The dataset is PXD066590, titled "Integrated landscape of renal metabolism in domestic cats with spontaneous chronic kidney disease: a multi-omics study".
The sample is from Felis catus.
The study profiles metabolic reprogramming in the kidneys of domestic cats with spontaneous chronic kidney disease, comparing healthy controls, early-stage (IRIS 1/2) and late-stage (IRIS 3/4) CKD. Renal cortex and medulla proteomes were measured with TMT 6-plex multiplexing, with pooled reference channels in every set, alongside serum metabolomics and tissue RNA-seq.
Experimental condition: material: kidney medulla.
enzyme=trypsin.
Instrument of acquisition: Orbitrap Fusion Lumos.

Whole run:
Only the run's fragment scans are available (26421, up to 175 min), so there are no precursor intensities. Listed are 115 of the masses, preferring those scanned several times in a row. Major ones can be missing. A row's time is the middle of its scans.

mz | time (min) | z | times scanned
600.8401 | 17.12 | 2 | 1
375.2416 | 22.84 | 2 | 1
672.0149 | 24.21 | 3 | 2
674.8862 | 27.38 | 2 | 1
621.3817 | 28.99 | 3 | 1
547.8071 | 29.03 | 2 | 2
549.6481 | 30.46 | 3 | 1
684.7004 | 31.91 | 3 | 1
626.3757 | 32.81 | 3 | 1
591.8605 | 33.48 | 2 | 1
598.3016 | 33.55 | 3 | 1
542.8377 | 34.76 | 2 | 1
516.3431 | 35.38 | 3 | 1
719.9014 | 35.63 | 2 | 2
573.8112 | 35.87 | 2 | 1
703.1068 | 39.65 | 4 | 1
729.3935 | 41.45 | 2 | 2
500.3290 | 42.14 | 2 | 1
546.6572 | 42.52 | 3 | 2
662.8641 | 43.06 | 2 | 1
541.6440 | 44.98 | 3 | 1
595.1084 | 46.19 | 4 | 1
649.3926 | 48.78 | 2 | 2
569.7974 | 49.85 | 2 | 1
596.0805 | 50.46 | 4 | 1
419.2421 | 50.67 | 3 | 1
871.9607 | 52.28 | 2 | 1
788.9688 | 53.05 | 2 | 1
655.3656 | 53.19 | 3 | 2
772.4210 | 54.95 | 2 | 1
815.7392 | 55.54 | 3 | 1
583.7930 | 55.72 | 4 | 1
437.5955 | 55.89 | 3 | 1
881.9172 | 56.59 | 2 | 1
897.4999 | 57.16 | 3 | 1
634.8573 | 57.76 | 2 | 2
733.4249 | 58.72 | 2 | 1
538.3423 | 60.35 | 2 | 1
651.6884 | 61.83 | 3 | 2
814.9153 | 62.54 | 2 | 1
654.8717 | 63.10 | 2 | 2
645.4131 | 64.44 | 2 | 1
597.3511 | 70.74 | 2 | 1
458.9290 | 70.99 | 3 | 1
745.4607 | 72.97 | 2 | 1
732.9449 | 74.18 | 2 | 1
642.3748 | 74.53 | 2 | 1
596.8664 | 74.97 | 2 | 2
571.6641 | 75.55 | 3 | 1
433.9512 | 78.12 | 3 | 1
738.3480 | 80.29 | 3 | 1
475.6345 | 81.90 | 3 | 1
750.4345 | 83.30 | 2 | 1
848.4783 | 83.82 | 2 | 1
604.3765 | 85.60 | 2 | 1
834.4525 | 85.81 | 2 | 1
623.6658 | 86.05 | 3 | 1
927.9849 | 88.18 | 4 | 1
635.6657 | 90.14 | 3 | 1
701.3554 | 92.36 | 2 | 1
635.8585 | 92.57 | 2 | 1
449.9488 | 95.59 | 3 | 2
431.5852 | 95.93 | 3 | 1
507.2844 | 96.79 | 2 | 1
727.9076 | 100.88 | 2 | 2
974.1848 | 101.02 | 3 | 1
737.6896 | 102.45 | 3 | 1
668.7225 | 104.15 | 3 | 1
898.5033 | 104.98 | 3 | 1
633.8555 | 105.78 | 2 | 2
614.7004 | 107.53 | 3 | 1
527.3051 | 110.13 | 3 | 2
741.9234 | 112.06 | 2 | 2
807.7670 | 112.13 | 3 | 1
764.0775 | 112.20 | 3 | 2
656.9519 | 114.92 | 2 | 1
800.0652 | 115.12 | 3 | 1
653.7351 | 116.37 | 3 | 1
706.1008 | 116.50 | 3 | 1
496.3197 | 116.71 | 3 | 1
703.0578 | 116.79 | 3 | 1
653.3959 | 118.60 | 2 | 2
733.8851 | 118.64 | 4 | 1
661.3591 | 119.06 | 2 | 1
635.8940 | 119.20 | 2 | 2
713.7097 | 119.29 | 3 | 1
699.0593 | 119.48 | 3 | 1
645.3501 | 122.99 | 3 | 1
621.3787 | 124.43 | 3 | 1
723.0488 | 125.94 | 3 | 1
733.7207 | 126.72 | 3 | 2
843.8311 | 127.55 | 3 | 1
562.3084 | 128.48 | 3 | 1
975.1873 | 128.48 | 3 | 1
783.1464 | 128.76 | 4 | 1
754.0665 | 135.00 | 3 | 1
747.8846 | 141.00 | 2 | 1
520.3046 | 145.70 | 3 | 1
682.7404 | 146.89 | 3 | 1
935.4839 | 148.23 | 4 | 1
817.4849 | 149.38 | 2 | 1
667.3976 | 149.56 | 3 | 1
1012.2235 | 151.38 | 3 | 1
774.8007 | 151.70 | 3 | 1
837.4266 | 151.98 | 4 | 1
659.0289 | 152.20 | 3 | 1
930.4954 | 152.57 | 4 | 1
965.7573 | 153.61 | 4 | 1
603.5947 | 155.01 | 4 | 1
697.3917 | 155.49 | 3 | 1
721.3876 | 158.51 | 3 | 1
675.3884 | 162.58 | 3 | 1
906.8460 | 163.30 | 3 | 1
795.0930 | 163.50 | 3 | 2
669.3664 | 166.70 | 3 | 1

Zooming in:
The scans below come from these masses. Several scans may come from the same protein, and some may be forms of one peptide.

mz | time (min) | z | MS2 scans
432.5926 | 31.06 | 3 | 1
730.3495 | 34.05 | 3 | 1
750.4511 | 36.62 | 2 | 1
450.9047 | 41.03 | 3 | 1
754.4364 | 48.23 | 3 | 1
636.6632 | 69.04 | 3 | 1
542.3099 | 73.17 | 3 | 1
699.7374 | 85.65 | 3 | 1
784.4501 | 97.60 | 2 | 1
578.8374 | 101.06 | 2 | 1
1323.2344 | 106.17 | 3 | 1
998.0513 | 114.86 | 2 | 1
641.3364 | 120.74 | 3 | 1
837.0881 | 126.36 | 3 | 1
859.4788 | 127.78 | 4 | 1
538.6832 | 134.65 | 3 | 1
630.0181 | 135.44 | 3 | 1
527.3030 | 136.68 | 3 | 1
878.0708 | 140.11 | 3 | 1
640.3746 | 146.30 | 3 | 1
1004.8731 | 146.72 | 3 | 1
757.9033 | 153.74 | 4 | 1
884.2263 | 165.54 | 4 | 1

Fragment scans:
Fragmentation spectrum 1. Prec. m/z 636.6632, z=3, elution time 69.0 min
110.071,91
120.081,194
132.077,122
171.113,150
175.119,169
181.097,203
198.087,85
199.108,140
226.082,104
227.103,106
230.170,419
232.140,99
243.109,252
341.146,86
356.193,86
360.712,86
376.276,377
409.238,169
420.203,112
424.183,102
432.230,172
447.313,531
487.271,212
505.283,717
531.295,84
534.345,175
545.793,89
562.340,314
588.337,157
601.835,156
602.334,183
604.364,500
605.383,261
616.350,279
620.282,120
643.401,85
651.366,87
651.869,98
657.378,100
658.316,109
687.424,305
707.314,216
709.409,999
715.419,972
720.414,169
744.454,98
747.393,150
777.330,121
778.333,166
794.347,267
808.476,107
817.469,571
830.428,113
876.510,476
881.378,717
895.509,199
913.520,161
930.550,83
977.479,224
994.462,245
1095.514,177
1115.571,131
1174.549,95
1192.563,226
What each peak is: 175.12 [y1], 230.17 [whole tag], 420.20 [y3], 487.27 [b3-H2O], 505.28 [b3], 602.33 [b4], 620.28 [y5], 687.42 [a5], 707.31 [y6], 715.42 [b5], 794.35 [y7], 881.38 [y8], 895.51 [b7-H2O], 913.52 [b7], 994.46 [y9], 1095.51 [y10], 1174.55 [y11-H2O], 1192.56 [y11]
Match: (tmt)-SSTPLPTISSSAENMR as its M+1 isotope
Certainty: firm, 99%
Source protein: Thymopoietin (TMPO, A0ABI7Z763)

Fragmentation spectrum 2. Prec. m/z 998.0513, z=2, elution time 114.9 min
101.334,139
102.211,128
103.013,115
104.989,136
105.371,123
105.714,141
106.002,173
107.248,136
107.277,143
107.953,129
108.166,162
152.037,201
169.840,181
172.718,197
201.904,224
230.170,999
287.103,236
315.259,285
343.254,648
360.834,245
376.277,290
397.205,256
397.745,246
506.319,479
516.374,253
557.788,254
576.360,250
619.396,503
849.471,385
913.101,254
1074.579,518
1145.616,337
What each peak is: 230.17 [whole tag], 315.26 [a1], 343.25 [b1], 376.28 [y1], 506.32 [b2], 576.36 [y3], 619.40 [b3], 849.47 [y5], 1074.58 [y7], 1145.62 [y8]
Match: (tmt)-IYISGSAPQSWAEK(tmt)
Certainty: firm, 99%
Source protein: SMB domain-containing protein (VTN, A0ABI8A335)

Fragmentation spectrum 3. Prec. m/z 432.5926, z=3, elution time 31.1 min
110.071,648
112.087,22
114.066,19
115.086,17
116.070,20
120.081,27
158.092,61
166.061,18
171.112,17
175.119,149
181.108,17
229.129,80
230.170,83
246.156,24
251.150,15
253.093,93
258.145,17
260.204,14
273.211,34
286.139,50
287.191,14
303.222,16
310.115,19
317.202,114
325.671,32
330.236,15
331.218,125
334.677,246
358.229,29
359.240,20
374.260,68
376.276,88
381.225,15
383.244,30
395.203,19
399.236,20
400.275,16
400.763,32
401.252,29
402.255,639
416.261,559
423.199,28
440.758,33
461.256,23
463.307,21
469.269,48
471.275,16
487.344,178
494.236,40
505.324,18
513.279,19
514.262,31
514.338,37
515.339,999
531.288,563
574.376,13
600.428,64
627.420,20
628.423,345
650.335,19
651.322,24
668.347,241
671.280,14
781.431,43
What each peak is: 110.07 [imm(H)], 112.09 [imm(R-NH3)], 158.09 [y1-NH3], 171.11 [int(GL)], 175.12 [y1], 229.13 [y2-NH3], 230.17 [whole tag], 246.16 [y2], 251.15 [int(IH)], 253.09 [int(HD)], 286.14 [int(DGL)], 303.22 [a1], 310.12 [int(HDG)], 325.67 [y6-H2O^2], 331.22 [b1], 334.68 [y6^2], 359.24 [y3], 374.26 [a2], 383.24 [b5^2], 399.24 [y4-NH3], 402.26 [b2], 416.26 [y4], 423.20 [int(IHDG)], 440.76 [b6^2], 469.27 [b7^2], 487.34 [a3], 513.28 [y5-H2O], 514.26 [y5-NH3], 515.34 [b3], 531.29 [y5], 600.43 [a4], 628.42 [b4], 650.34 [y6-H2O], 651.32 [y6-NH3], 668.35 [y6], 781.43 [y7]
Match: (tmt)-TALIHDGLAR
Certainty: firm, 99%
Source protein: 40S ribosomal protein S12 (RPS12, A0ABI7X6L4)

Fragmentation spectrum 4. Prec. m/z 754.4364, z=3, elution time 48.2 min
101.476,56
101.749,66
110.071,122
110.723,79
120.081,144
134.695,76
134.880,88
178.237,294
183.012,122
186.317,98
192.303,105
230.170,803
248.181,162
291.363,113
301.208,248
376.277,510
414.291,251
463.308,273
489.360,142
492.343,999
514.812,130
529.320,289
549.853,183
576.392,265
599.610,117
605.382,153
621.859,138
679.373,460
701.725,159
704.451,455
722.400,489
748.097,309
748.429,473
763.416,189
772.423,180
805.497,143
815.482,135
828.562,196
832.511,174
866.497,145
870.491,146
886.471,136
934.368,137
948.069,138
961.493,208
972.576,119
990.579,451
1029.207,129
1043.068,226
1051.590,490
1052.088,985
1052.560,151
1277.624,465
What each peak is: 110.07 [imm(H)], 230.17 [whole tag], 301.21 [b1], 376.28 [y1], 414.29 [b2], 489.36 [y2], 492.34 [y4^2], 529.32 [b3], 549.85 [y5^2], 748.10 [parent-H2O^3], 748.43 [parent-NH3^3], 866.50 [y10^2], 870.49 [b6], 886.47 [b11^2], 1277.62 [b9]
Match: (tmt)-AIDNINYEDHK(tmt)LK(tmt) as its M+1 isotope
Certainty: firm, 99%
Source protein: Complement factor B (CFB, A0ABI7YSR0)

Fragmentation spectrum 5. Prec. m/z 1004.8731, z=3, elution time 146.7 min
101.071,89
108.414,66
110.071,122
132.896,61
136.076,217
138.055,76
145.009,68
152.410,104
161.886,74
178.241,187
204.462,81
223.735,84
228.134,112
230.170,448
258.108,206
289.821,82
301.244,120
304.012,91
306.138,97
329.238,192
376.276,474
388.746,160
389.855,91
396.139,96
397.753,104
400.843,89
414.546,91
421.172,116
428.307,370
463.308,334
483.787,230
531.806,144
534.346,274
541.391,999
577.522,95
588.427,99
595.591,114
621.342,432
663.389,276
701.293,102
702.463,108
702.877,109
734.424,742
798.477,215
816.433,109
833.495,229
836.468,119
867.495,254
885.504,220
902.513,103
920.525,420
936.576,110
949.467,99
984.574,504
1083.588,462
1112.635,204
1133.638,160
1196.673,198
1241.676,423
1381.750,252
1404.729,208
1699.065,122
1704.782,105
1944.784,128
What each peak is: 101.07 [imm(Q)], 136.08 [imm(Y)], 228.13 [int(VQ)], 230.17 [whole tag], 258.11 [int(QE)], 301.24 [a1], 329.24 [b1], 376.28 [y1], 421.17 [int(QEY)], 428.31 [b2], 463.31 [y2], 534.35 [y3], 541.39 [b3], 663.39 [y4], 701.29 [int(PC(cam)SVQE)], 734.42 [y5], 798.48 [b5], 833.50 [y6], 867.50 [b6-H2O], 885.50 [b6], 902.51 [y7-H2O], 920.53 [y7], 984.57 [b7], 1083.59 [y8], 1112.64 [b8], 1196.67 [y9], 1241.68 [b9], 1381.75 [y11], 1404.73 [b10]
Match: (tmt)-VVLPC(cam)SVQEYQVGQLYSVAEASK(tmt)
Certainty: firm, 99%
Source protein: Phosphatidylinositol transfer protein beta isoform (PITPNB, A0ABI8AA71)

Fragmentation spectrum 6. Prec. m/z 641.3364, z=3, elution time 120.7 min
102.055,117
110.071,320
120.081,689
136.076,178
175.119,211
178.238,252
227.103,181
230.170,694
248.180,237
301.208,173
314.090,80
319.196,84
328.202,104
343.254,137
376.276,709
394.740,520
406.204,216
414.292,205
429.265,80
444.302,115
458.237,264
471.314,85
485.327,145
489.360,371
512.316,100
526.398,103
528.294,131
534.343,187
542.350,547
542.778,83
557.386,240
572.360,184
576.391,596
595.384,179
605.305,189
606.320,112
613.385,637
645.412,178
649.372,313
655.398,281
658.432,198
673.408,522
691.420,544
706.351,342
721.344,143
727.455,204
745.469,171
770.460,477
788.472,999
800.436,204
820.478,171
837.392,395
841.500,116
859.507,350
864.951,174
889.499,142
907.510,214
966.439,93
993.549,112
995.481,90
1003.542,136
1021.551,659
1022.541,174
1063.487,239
What each peak is: 102.06 [imm(E)], 120.08 [imm(F)], 175.12 [y1], 230.17 [whole tag], 343.25 [b1], 444.30 [b2], 458.24 [y4], 557.39 [b3], 605.31 [y5], 658.43 [b4], 706.35 [y6], 727.46 [b5-H2O], 745.47 [b5], 837.39 [y7], 841.50 [b6-H2O], 859.51 [b6], 966.44 [y8], 1063.49 [y9]
Match: (tmt)-LTITSNPEMTFPGER
Certainty: firm, 99%
Source protein: UNC-45/Cro1/She4 central domain-containing protein (UNC45A, A0ABI7YBI6)

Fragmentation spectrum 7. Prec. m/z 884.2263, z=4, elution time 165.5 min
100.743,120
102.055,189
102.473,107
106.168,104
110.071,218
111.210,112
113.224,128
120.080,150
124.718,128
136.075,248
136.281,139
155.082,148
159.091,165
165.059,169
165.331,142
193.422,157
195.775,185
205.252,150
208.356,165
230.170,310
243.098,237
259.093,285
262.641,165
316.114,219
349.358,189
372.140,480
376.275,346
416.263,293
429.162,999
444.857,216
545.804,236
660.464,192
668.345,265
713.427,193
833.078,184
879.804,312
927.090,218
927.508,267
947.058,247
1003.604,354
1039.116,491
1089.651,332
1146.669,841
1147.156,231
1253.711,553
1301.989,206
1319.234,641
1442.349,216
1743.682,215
What each peak is: 102.06 [imm(E)], 110.07 [imm(H)], 230.17 [whole tag], 243.10 [b2], 259.09 [int(EE)], 316.11 [int(EEG)], 372.14 [b3], 416.26 [y4], 429.16 [b4], 668.35 [y6], 947.06 [y15^2], 1003.60 [y16^2], 1039.12 [y17^2], 1089.65 [y18^2], 1146.67 [y19^2], 1253.71 [y21^2], 1319.23 [y22^2]
Match: (ac)-AEEGIAAGGVMDVNTALQEVLK(tmt)TALIHDGLAR
Certainty: good, 90%
Source protein: 40S ribosomal protein S12 (RPS12, A0ABI7X6L4)

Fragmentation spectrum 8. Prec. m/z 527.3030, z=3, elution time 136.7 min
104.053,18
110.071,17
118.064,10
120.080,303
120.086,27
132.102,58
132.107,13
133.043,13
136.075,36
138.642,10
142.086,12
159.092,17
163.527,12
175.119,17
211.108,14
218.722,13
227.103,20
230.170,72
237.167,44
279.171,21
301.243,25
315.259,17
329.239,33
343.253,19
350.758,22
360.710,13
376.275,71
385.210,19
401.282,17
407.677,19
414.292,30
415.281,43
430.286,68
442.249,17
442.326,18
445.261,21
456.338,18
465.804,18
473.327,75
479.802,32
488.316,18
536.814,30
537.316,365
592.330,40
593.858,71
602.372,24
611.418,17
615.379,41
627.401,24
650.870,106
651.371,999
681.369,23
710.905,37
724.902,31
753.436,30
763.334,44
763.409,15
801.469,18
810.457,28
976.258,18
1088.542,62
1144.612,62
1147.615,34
What each peak is: 120.08 [imm(F)], 132.10 [y1], 230.17 [whole tag], 279.17 [y2], 315.26 [a1], 343.25 [b1], 350.76 [b2^2], 415.28 [b3^2], 479.80 [b4^2], 537.32 [b5^2], 593.86 [b6^2], 651.37 [b7^2], 724.90 [b8^2]
Match: (tmt)-LK(tmt)EEDLDFL
Certainty: firm, 99%
Source protein: Complement factor B (CFB, A0ABI7YSR0)

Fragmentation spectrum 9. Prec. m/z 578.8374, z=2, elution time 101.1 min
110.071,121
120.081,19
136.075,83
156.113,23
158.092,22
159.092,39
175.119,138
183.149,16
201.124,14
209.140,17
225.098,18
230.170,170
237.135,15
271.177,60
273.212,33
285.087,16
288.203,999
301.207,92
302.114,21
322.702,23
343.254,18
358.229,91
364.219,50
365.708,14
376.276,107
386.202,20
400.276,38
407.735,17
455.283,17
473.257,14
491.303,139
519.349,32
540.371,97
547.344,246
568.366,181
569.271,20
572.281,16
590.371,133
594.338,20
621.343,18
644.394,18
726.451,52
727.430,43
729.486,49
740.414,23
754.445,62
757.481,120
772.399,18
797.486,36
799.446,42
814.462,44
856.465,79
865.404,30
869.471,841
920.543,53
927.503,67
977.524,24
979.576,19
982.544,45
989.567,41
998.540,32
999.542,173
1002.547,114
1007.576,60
What each peak is: 158.09 [y1-NH3], 159.09 [imm(W)], 175.12 [y1], 230.17 [whole tag], 271.18 [y2-NH3], 273.21 [a1], 288.20 [y2], 301.21 [b1], 302.11 [int(WD)], 358.23 [b2], 386.20 [y3-NH3], 455.28 [b3], 540.37 [a4], 568.37 [b4], 572.28 [y4-NH3], 726.45 [a5], 754.45 [b5], 799.45 [y6], 856.47 [y7], 869.47 [b6]
Match: (tmt)-AGPIWDLR
Certainty: firm, 99%
Source protein: RRM domain-containing protein (HNRNPR, A0ABI8A0B9)

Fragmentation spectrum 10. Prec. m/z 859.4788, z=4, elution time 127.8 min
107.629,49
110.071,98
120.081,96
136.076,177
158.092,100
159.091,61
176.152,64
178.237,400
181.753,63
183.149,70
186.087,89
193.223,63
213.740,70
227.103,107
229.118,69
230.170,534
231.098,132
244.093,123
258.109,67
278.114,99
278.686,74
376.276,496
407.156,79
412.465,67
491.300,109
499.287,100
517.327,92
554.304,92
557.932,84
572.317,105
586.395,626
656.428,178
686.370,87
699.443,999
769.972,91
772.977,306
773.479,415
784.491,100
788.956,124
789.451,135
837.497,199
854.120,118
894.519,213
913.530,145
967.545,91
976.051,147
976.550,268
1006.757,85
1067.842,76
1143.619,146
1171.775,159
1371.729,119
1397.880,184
What each peak is: 120.08 [imm(F)], 136.08 [imm(Y)], 158.09 [a2], 186.09 [b2], 227.10 [int(PE)], 229.12 [int(EV)], 230.17 [whole tag], 231.10 [int(ET)], 244.09 [int(NE)], 258.11 [int(QE)], 278.11 [int(YN)], 376.28 [y1], 407.16 [int(YNE)], 491.30 [y2], 572.32 [b8^2], 586.40 [y6^2], 656.43 [b4], 686.37 [b10^2], 699.44 [y8^2], 772.98 [y9^2], 773.48 [y9^2 iso1], 784.49 [b5], 837.50 [y10^2], 894.52 [y11^2], 913.53 [b6], 967.55 [y12-NH3^2], 976.05 [y12^2], 976.55 [y12^2 iso1], 1143.62 [b8], 1171.78 [y6], 1371.73 [b10], 1397.88 [y8]
Match: NALK(tmt)QETEVELYNEFPEPIK(tmt)LDK(tmt)
Certainty: firm, 99%
Source protein: Ras-related protein Rab-7a (RAB7A, A0ABI7WZ28)

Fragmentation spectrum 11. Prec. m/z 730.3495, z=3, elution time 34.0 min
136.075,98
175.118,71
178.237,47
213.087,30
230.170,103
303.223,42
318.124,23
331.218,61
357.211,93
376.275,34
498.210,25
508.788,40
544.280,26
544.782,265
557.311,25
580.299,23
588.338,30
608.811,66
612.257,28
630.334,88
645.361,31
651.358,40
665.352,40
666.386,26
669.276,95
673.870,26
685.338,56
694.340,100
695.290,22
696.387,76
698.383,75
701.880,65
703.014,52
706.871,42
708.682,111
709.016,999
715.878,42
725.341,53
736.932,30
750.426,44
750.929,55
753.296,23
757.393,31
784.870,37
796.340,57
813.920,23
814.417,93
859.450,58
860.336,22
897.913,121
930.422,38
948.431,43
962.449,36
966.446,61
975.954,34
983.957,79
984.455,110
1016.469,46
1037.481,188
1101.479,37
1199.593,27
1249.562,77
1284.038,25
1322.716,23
What each peak is: 136.08 [imm(Y)], 175.12 [y1], 230.17 [whole tag], 303.22 [a1], 318.12 [y2-NH3], 331.22 [b1], 357.21 [b4^2], 498.21 [y3], 544.78 [b7^2], 557.31 [b3], 580.30 [b8^2], 608.81 [b9^2], 612.26 [y4], 665.35 [b10^2], 695.29 [y5-CH4SO], 696.39 [b4-NH3], 706.87 [b11-H2O^2], 709.02 [parent-CH4SO^3], 715.88 [b11^2], 796.34 [y6-CH4SO], 859.45 [b5-NH3], 860.34 [y6], 966.45 [y8-CH4SO], 1037.48 [y9-CH4SO], 1101.48 [y9], 1199.59 [b9-NH3], 1249.56 [y11-CH4SO]
Match: (tmt)-TPERYPDAGLTM(ox)NYC(cam)R
Certainty: firm, 99%
Source protein: Plasminogen (PLG, A0ABI7ZLQ3)

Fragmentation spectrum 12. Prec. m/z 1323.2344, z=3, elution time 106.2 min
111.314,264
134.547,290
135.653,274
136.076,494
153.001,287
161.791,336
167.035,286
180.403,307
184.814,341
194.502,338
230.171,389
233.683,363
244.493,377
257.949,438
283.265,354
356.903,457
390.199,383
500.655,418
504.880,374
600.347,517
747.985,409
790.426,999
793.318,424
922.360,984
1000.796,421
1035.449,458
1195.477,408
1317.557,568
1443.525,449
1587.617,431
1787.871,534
What each peak is: 136.08 [imm(Y)], 230.17 [whole tag], 390.20 [b1], 600.35 [y5], 790.43 [y11^2], 793.32 [b4], 922.36 [b5], 1035.45 [b6], 1195.48 [b7]
Match: (tmt)-C(cam)QC(cam)DELC(cam)SYYQSC(cam)C(cam)EDYVAEC(cam)K(tmt)PQVTR as its M+1 isotope
Certainty: good, 85%
Source protein: SMB domain-containing protein (VTN, A0ABI8A335)

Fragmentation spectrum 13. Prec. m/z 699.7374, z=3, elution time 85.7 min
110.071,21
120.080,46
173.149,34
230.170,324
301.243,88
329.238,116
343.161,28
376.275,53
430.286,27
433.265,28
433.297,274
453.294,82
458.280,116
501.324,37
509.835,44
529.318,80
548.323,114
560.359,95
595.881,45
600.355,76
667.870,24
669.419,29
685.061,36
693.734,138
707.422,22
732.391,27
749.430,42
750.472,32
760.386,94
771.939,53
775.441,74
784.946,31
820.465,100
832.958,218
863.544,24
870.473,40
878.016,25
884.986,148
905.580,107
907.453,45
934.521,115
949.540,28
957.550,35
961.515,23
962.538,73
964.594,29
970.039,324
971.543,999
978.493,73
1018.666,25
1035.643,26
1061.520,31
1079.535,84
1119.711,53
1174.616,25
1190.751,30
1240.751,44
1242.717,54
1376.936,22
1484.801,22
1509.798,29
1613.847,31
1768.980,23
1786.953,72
What each peak is: 120.08 [imm(F)], 230.17 [whole tag], 301.24 [a1], 329.24 [b1], 376.28 [y1], 430.29 [a2], 433.30 [y2], 453.29 [y4^2], 458.28 [b2], 501.32 [a3], 509.84 [y5^2], 529.32 [b3], 548.32 [y3], 560.36 [y6^2], 595.88 [y7^2], 600.36 [b4], 669.42 [y8^2], 693.73 [parent-H2O^3], 732.39 [a5], 749.43 [y9^2], 760.39 [b5], 775.44 [b10^2], 784.95 [y10^2], 820.47 [y11^2], 832.96 [b11^2], 884.99 [y12^2], 905.58 [y4], 907.45 [b6], 978.49 [b7], 1018.67 [y5], 1061.52 [b8-H2O], 1079.54 [b8], 1119.71 [y6], 1174.62 [b9-H2O], 1190.75 [y7], 1768.98 [y12]
Match: (tmt)-VEAAC(cam)FATIK(tmt)DGK(tmt)
Certainty: firm, 99%
Source protein: Isocitrate dehydrogenase [NAD] subunit, mitochondrial (IDH3A, A0ABI7Z6N7)

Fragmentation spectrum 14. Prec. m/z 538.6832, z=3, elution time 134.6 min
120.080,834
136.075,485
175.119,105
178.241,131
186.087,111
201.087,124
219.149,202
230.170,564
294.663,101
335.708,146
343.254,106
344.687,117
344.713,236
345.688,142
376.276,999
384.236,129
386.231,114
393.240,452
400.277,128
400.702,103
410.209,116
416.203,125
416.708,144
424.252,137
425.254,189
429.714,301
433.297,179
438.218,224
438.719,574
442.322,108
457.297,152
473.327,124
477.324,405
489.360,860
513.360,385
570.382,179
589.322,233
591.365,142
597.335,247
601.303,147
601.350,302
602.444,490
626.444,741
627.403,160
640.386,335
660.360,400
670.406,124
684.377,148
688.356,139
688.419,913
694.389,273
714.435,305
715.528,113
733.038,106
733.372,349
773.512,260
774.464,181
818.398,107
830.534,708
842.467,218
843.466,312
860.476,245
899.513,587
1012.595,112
What each peak is: 230.17 [whole tag], 343.25 [b1], 376.28 [y1], 457.30 [b2], 489.36 [y2], 601.35 [b4], 602.44 [y3], 714.44 [b5], 715.53 [y4], 899.51 [b7], 1012.60 [b8]
Match: (tmt)-LNSGLGQLILK(tmt)
Certainty: firm, 99%
Source protein: Actin binding LIM protein 1 (ABLIM1, A0ABI7WTD5)

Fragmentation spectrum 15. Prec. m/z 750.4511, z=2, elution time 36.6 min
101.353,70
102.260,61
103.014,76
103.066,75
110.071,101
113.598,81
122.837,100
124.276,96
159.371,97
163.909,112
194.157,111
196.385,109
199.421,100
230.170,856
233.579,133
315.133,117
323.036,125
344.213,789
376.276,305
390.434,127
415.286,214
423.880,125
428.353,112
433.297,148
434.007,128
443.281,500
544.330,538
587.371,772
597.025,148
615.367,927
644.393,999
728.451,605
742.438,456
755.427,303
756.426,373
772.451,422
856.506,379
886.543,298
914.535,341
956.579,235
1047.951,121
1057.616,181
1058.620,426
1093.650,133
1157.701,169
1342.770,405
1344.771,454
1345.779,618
What each peak is: 230.17 [whole tag], 344.21 [b1], 376.28 [y1], 415.29 [a2], 433.30 [y2], 443.28 [b2], 544.33 [b3], 587.37 [y4], 615.37 [b4], 644.39 [y5], 728.45 [b5], 755.43 [y6-NH3], 772.45 [y6], 856.51 [b6], 956.58 [y8], 1057.62 [y9]
Match: (tmt)-NVTAIQGPGGK(tmt)
Certainty: firm, 99%
Source protein: Isocitrate dehydrogenase [NAD] subunit, mitochondrial (IDH3A, A0ABI7Z6N7)

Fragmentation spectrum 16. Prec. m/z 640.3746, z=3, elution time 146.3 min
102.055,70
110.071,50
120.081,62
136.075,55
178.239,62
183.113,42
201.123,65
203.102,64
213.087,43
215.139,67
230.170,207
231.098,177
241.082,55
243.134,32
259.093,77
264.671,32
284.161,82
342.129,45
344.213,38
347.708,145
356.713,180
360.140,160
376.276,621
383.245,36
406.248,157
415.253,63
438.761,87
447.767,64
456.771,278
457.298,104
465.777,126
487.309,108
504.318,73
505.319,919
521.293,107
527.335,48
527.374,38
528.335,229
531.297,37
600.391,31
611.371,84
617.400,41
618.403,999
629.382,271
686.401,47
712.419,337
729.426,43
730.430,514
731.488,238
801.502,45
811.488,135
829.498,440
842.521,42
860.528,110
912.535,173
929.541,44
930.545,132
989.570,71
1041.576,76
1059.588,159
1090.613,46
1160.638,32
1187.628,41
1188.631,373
What each peak is: 102.06 [imm(E)], 183.11 [int(TV-H2O)], 201.12 [int(TV)], 203.10 [int(TT)], 213.09 [int(TE-H2O)], 215.14 [int(EI-CO)], 230.17 [whole tag], 231.10 [int(TE)], 241.08 [int(EE-H2O)], 243.13 [int(EI)], 259.09 [int(EE)], 342.13 [int(TEE-H2O)], 344.21 [b1], 360.14 [int(TEE)], 376.28 [y1], 457.30 [b2], 487.31 [y2-H2O], 505.32 [y2], 528.34 [b3], 600.39 [y3-H2O], 611.37 [b4-H2O], 618.40 [y3], 629.38 [b4], 712.42 [b5-H2O], 730.43 [b5], 731.49 [y4], 801.50 [a6], 811.49 [b6-H2O], 829.50 [b6], 842.52 [y5-H2O], 860.53 [y5], 912.54 [b7-H2O], 930.55 [b7], 989.57 [y6], 1041.58 [b8-H2O], 1059.59 [b8], 1090.61 [y7], 1160.64 [a9], 1188.63 [b9]
Match: (tmt)-NLATTVTEEILEK(tmt)
Certainty: firm, 99%
Source protein: RRM domain-containing protein (HNRNPR, A0ABI8A0B9)

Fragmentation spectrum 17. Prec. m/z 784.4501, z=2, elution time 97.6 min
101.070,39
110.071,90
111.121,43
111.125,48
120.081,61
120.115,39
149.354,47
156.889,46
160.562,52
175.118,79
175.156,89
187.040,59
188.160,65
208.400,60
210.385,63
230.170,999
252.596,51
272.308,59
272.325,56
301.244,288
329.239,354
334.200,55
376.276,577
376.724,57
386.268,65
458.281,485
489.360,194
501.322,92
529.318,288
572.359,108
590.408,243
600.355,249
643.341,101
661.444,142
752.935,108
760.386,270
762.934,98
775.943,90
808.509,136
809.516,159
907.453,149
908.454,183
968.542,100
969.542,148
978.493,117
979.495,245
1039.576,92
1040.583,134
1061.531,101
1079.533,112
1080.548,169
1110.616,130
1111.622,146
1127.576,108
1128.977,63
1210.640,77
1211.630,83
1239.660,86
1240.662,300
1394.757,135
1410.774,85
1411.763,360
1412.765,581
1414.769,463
Against scan 13, this peptide measures about 529.30 Da lighter. Recurring here: scan 13's b2, b3, b4, b5, b6, b7, b8 and y1. Shifted by that mass: that scan's y5 to 489.36 (y2 here), y6 to 590.41 (y3 here), y7 to 661.44 (y4 here), y12 to 1239.66 (y9 here).
What each peak is: 120.08 [imm(F)], 230.17 [whole tag], 301.24 [a1], 329.24 [b1], 376.28 [y1], 458.28 [b2], 489.36 [y2], 501.32 [a3], 529.32 [b3], 572.36 [a4], 590.41 [y3], 600.36 [b4], 661.44 [y4], 760.39 [b5], 775.94 [parent-NH3^2], 808.51 [y5], 907.45 [b6], 968.54 [y6], 978.49 [b7], 1039.58 [y7], 1061.53 [b8-H2O], 1079.53 [b8], 1110.62 [y8], 1111.62 [y8 iso1], 1239.66 [y9]
Match: (tmt)-VEAAC(cam)FATIK(tmt)
Certainty: firm, 99%
Source protein: Isocitrate dehydrogenase [NAD] subunit, mitochondrial (IDH3A, A0ABI7Z6N7)

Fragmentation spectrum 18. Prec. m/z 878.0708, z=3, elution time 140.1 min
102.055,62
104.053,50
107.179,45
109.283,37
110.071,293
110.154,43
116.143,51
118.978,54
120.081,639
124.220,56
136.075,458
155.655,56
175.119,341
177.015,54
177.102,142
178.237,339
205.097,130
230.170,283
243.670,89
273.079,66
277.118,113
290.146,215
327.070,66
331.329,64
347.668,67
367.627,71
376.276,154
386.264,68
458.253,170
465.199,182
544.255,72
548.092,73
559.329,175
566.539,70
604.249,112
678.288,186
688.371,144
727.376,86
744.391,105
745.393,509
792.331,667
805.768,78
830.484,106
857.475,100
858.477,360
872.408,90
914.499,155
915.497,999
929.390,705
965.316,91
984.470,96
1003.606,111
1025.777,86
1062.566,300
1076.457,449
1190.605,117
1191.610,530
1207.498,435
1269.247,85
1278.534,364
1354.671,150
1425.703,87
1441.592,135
What each peak is: 102.06 [imm(E)], 104.05 [imm(M)], 110.07 [imm(H)], 120.08 [imm(F)], 136.08 [imm(Y)], 175.12 [y1], 177.10 [int(GF-CO)], 205.10 [int(GF)], 230.17 [whole tag], 277.12 [int(FE)], 290.15 [y2], 465.20 [y7^2], 559.33 [b3], 604.25 [y9^2], 678.29 [y5], 688.37 [b4], 727.38 [b5-H2O], 745.39 [b5], 792.33 [y6], 830.48 [a6], 858.48 [b6], 915.50 [b7], 929.39 [y7], 1062.57 [b8], 1076.46 [y8], 1191.61 [b9], 1207.50 [y9], 1278.53 [y10], 1354.67 [b10], 1425.70 [b11], 1441.59 [y11]
Match: (tmt)-SLEEGLGFEYAMFHNC(cam)VEDR
Certainty: firm, 99%
Source protein: Acyl-coenzyme A thioesterase THEM4 (THEM4, A0ABI7ZEE3)

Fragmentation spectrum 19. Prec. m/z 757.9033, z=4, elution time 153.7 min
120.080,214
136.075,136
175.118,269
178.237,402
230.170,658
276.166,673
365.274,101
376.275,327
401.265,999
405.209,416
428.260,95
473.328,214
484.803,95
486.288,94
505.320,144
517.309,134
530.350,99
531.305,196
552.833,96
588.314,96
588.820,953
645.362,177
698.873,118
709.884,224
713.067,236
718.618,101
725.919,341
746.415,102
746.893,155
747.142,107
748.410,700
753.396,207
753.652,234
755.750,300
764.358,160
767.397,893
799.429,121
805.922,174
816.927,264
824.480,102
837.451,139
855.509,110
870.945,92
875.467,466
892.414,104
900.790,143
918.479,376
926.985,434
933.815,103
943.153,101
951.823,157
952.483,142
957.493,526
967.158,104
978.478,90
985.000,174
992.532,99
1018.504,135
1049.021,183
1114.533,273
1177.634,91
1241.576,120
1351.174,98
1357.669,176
What each peak is: 120.08 [imm(F)], 175.12 [y1], 230.17 [whole tag], 276.17 [y2], 401.27 [b3^2], 405.21 [y3], 531.31 [b5^2], 588.82 [b6^2], 645.36 [b7^2], 698.87 [y9^2], 709.88 [b8^2], 713.07 [b12^3], 748.41 [y10^2], 753.40 [parent-H2O^4], 753.65 [parent-NH3^4], 755.75 [b13^3], 764.36 [y6], 767.40 [b9^2], 799.43 [b14^3], 805.92 [y11^2], 816.93 [b10^2], 875.47 [b16^3], 892.41 [y7], 900.79 [y18^3], 918.48 [b17^3], 926.99 [y13^2], 1049.02 [y15^2], 1114.53 [y16^2]
Match: (tmt)-VK(tmt)DMEDLEDVFK(tmt)QMLDETR
Certainty: firm, 99%
Source protein: Complement factor B (CFB, A0ABI7YSR0)

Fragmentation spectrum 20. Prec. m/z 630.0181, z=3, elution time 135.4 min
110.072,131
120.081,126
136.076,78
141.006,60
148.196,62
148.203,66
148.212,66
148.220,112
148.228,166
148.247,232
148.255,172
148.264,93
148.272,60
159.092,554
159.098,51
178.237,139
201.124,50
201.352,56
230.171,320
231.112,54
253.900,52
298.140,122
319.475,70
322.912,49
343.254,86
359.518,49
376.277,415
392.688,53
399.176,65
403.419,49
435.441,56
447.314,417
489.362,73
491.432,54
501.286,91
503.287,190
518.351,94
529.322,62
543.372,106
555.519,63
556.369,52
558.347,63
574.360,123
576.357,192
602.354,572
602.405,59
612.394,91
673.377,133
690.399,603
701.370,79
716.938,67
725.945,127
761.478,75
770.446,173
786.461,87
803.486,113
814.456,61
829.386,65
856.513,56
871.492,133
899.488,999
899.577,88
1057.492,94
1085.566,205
What each peak is: 159.09 [imm(W)], 230.17 [whole tag], 298.14 [int(PAE)], 343.25 [b1], 376.28 [y1], 447.31 [y2], 503.29 [b2], 558.35 [y3-H2O], 574.36 [a3], 576.36 [y3], 602.35 [b3], 673.38 [y4-NH3], 690.40 [y4], 770.45 [b5], 786.46 [y5-NH3], 803.49 [y5], 871.49 [a6], 899.49 [b6], 1085.57 [b7]
Match: (tmt)-LC(cam)VPAEWINEAK(tmt)
Certainty: firm, 99%
Source protein: Nuclear pore complex protein Nup98-Nup96 (NUP98, A0ABI7ZT85)

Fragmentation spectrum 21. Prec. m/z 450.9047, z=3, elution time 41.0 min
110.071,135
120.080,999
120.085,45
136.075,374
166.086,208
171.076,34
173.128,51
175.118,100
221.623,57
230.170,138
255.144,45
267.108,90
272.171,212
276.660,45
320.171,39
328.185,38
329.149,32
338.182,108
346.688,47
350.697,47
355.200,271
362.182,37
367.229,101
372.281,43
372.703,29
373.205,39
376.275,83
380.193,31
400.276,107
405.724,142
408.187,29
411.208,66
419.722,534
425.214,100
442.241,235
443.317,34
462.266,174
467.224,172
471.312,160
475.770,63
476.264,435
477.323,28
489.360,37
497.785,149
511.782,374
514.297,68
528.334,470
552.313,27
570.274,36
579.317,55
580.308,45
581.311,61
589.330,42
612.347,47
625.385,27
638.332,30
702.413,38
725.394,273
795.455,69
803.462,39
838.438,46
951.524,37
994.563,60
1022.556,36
What each peak is: 110.07 [imm(H)], 120.08 [imm(F)], 136.08 [imm(Y)], 166.09 [y1], 230.17 [whole tag], 329.15 [y2], 346.69 [b4-NH3^2], 355.20 [b4^2], 411.21 [b5-NH3^2], 419.72 [b5^2], 476.26 [b6^2], 511.78 [b7^2], 838.44 [b5], 951.52 [b6], 994.56 [a7], 1022.56 [b7]
Match: (tmt)-ARHDELAYF
Certainty: firm, 98%
Source protein: Cystatin domain-containing protein (A0ABI7ZNN2)

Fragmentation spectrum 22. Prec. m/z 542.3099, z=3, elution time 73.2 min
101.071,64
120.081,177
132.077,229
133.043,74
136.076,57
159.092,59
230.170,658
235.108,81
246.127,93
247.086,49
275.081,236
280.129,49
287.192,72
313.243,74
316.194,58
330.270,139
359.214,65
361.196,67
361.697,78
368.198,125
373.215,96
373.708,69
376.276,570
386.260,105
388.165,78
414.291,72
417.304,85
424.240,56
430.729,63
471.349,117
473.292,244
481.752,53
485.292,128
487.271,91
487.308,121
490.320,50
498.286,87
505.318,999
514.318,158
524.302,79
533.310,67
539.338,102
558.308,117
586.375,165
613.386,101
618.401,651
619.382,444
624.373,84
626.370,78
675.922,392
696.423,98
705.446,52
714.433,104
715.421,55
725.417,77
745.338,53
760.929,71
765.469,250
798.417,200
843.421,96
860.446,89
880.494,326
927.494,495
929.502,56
What each peak is: 120.08 [imm(F)], 133.04 [imm(C(cam))], 230.17 [whole tag], 247.09 [a2], 275.08 [b2], 373.22 [b4^2], 376.28 [y1], 388.17 [b3], 430.73 [b5^2], 471.35 [int(LK(tmt))], 473.29 [int(K(tmt)D)], 487.31 [y2-H2O], 505.32 [y2], 586.38 [int(LK(tmt)D)], 618.40 [y3], 619.38 [y6^2], 675.92 [y7^2], 765.47 [y4], 843.42 [b5-NH3], 860.45 [b5], 880.49 [y5]
Match: NC(cam)LK(tmt)DFIEK(tmt)
Certainty: firm, 99%
Source protein: Complement factor B (CFB, A0ABI7YSR0)

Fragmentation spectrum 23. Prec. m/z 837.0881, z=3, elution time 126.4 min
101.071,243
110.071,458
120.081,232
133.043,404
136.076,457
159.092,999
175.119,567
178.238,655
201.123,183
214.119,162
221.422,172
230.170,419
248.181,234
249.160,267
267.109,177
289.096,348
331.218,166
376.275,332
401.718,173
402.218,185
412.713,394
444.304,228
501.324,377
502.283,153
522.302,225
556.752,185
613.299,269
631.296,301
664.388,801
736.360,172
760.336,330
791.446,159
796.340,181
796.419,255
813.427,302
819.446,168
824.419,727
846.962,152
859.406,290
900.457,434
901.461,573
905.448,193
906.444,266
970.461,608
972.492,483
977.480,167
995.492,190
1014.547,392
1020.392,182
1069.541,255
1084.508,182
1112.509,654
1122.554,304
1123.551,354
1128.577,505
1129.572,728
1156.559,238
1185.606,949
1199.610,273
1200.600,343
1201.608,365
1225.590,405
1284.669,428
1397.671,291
What each peak is: 101.07 [imm(Q)], 133.04 [imm(C(cam))], 136.08 [imm(Y)], 175.12 [y1], 214.12 [int(VGG)], 230.17 [whole tag], 331.22 [b1], 444.30 [b2], 501.32 [b3], 631.30 [y5], 664.39 [b4], 760.34 [y6], 796.42 [a5], 824.42 [b5], 859.41 [y7], 972.49 [y8], 1084.51 [a7], 1112.51 [b7], 1128.58 [y10], 1185.61 [y11], 1225.59 [b8], 1284.67 [y12]
Match: (tmt)-TLGYC(cam)C(cam)QLVGGVLVEQC(cam)PAR
Certainty: firm, 99%
Source protein: Peroxisomal biogenesis factor 11 gamma (PEX11G, A0ABI8AIG0)

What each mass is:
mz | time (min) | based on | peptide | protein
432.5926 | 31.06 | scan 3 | (tmt)-TALIHDGLAR | RPS12
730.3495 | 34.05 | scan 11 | (tmt)-TPERYPDAGLTM(ox)NYC(cam)R | PLG
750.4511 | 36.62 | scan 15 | (tmt)-NVTAIQGPGGK(tmt) | IDH3A
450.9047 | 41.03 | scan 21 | (tmt)-ARHDELAYF | Cystatin domain-containing protein (A0ABI7ZNN2)
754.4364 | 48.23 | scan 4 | (tmt)-AIDNINYEDHK(tmt)LK(tmt) as its M+1 isotope | CFB
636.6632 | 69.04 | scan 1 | (tmt)-SSTPLPTISSSAENMR as its M+1 isotope | TMPO
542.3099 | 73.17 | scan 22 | NC(cam)LK(tmt)DFIEK(tmt) | CFB
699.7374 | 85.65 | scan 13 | (tmt)-VEAAC(cam)FATIK(tmt)DGK(tmt) | IDH3A
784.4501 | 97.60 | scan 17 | (tmt)-VEAAC(cam)FATIK(tmt) | IDH3A
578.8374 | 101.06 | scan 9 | (tmt)-AGPIWDLR | HNRNPR
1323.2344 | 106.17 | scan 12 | (tmt)-C(cam)QC(cam)DELC(cam)SYYQSC(cam)C(cam)EDYVAEC(cam)K(tmt)PQVTR as its M+1 isotope | VTN
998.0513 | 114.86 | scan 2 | (tmt)-IYISGSAPQSWAEK(tmt) | VTN
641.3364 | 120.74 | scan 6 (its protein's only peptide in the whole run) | (tmt)-LTITSNPEMTFPGER | UNC45A (rests on one peptide)
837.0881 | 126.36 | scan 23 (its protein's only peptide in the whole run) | (tmt)-TLGYC(cam)C(cam)QLVGGVLVEQC(cam)PAR | PEX11G (rests on one peptide)
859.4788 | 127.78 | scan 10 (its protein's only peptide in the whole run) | NALK(tmt)QETEVELYNEFPEPIK(tmt)LDK(tmt) | RAB7A (rests on one peptide)
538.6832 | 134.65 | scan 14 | (tmt)-LNSGLGQLILK(tmt) | ABLIM1
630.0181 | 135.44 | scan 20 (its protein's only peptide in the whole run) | (tmt)-LC(cam)VPAEWINEAK(tmt) | NUP98 (rests on one peptide)
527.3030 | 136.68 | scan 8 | (tmt)-LK(tmt)EEDLDFL | CFB
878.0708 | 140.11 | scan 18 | (tmt)-SLEEGLGFEYAMFHNC(cam)VEDR | THEM4
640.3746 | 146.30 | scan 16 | (tmt)-NLATTVTEEILEK(tmt) | HNRNPR
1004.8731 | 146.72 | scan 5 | (tmt)-VVLPC(cam)SVQEYQVGQLYSVAEASK(tmt) | PITPNB
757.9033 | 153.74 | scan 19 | (tmt)-VK(tmt)DMEDLEDVFK(tmt)QMLDETR | CFB
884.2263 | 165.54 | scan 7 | (ac)-AEEGIAAGGVMDVNTALQEVLK(tmt)TALIHDGLAR | RPS12

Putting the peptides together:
- Scans 2 and 12: 2 peptides of SMB domain-containing protein (VTN, A0ABI8A335). These scans cover residues 38-64 and 345-358 of its 468 residues.
- Scans 3 and 7: 2 peptides of 40S ribosomal protein S12 (RPS12, A0ABI7X6L4). These scans cover residues 2-33 of its 137 residues.
- Scans 4, 8, 19 and 22: 4 peptides of Complement factor B (CFB, A0ABI7YSR0). These scans cover residues 291-299, 338-350, 455-473 and 759-767 of its 767 residues.
- Scans 9 and 16: 2 peptides of RRM domain-containing protein (HNRNPR, A0ABI8A0B9). These scans cover residues 195-202 and 354-366 of its 640 residues.
- Scans 13, 15 and 17: 3 peptides of Isocitrate dehydrogenase [NAD] subunit, mitochondrial (IDH3A, A0ABI7Z6N7). These scans cover residues 67-77 and 327-339 of its 398 residues.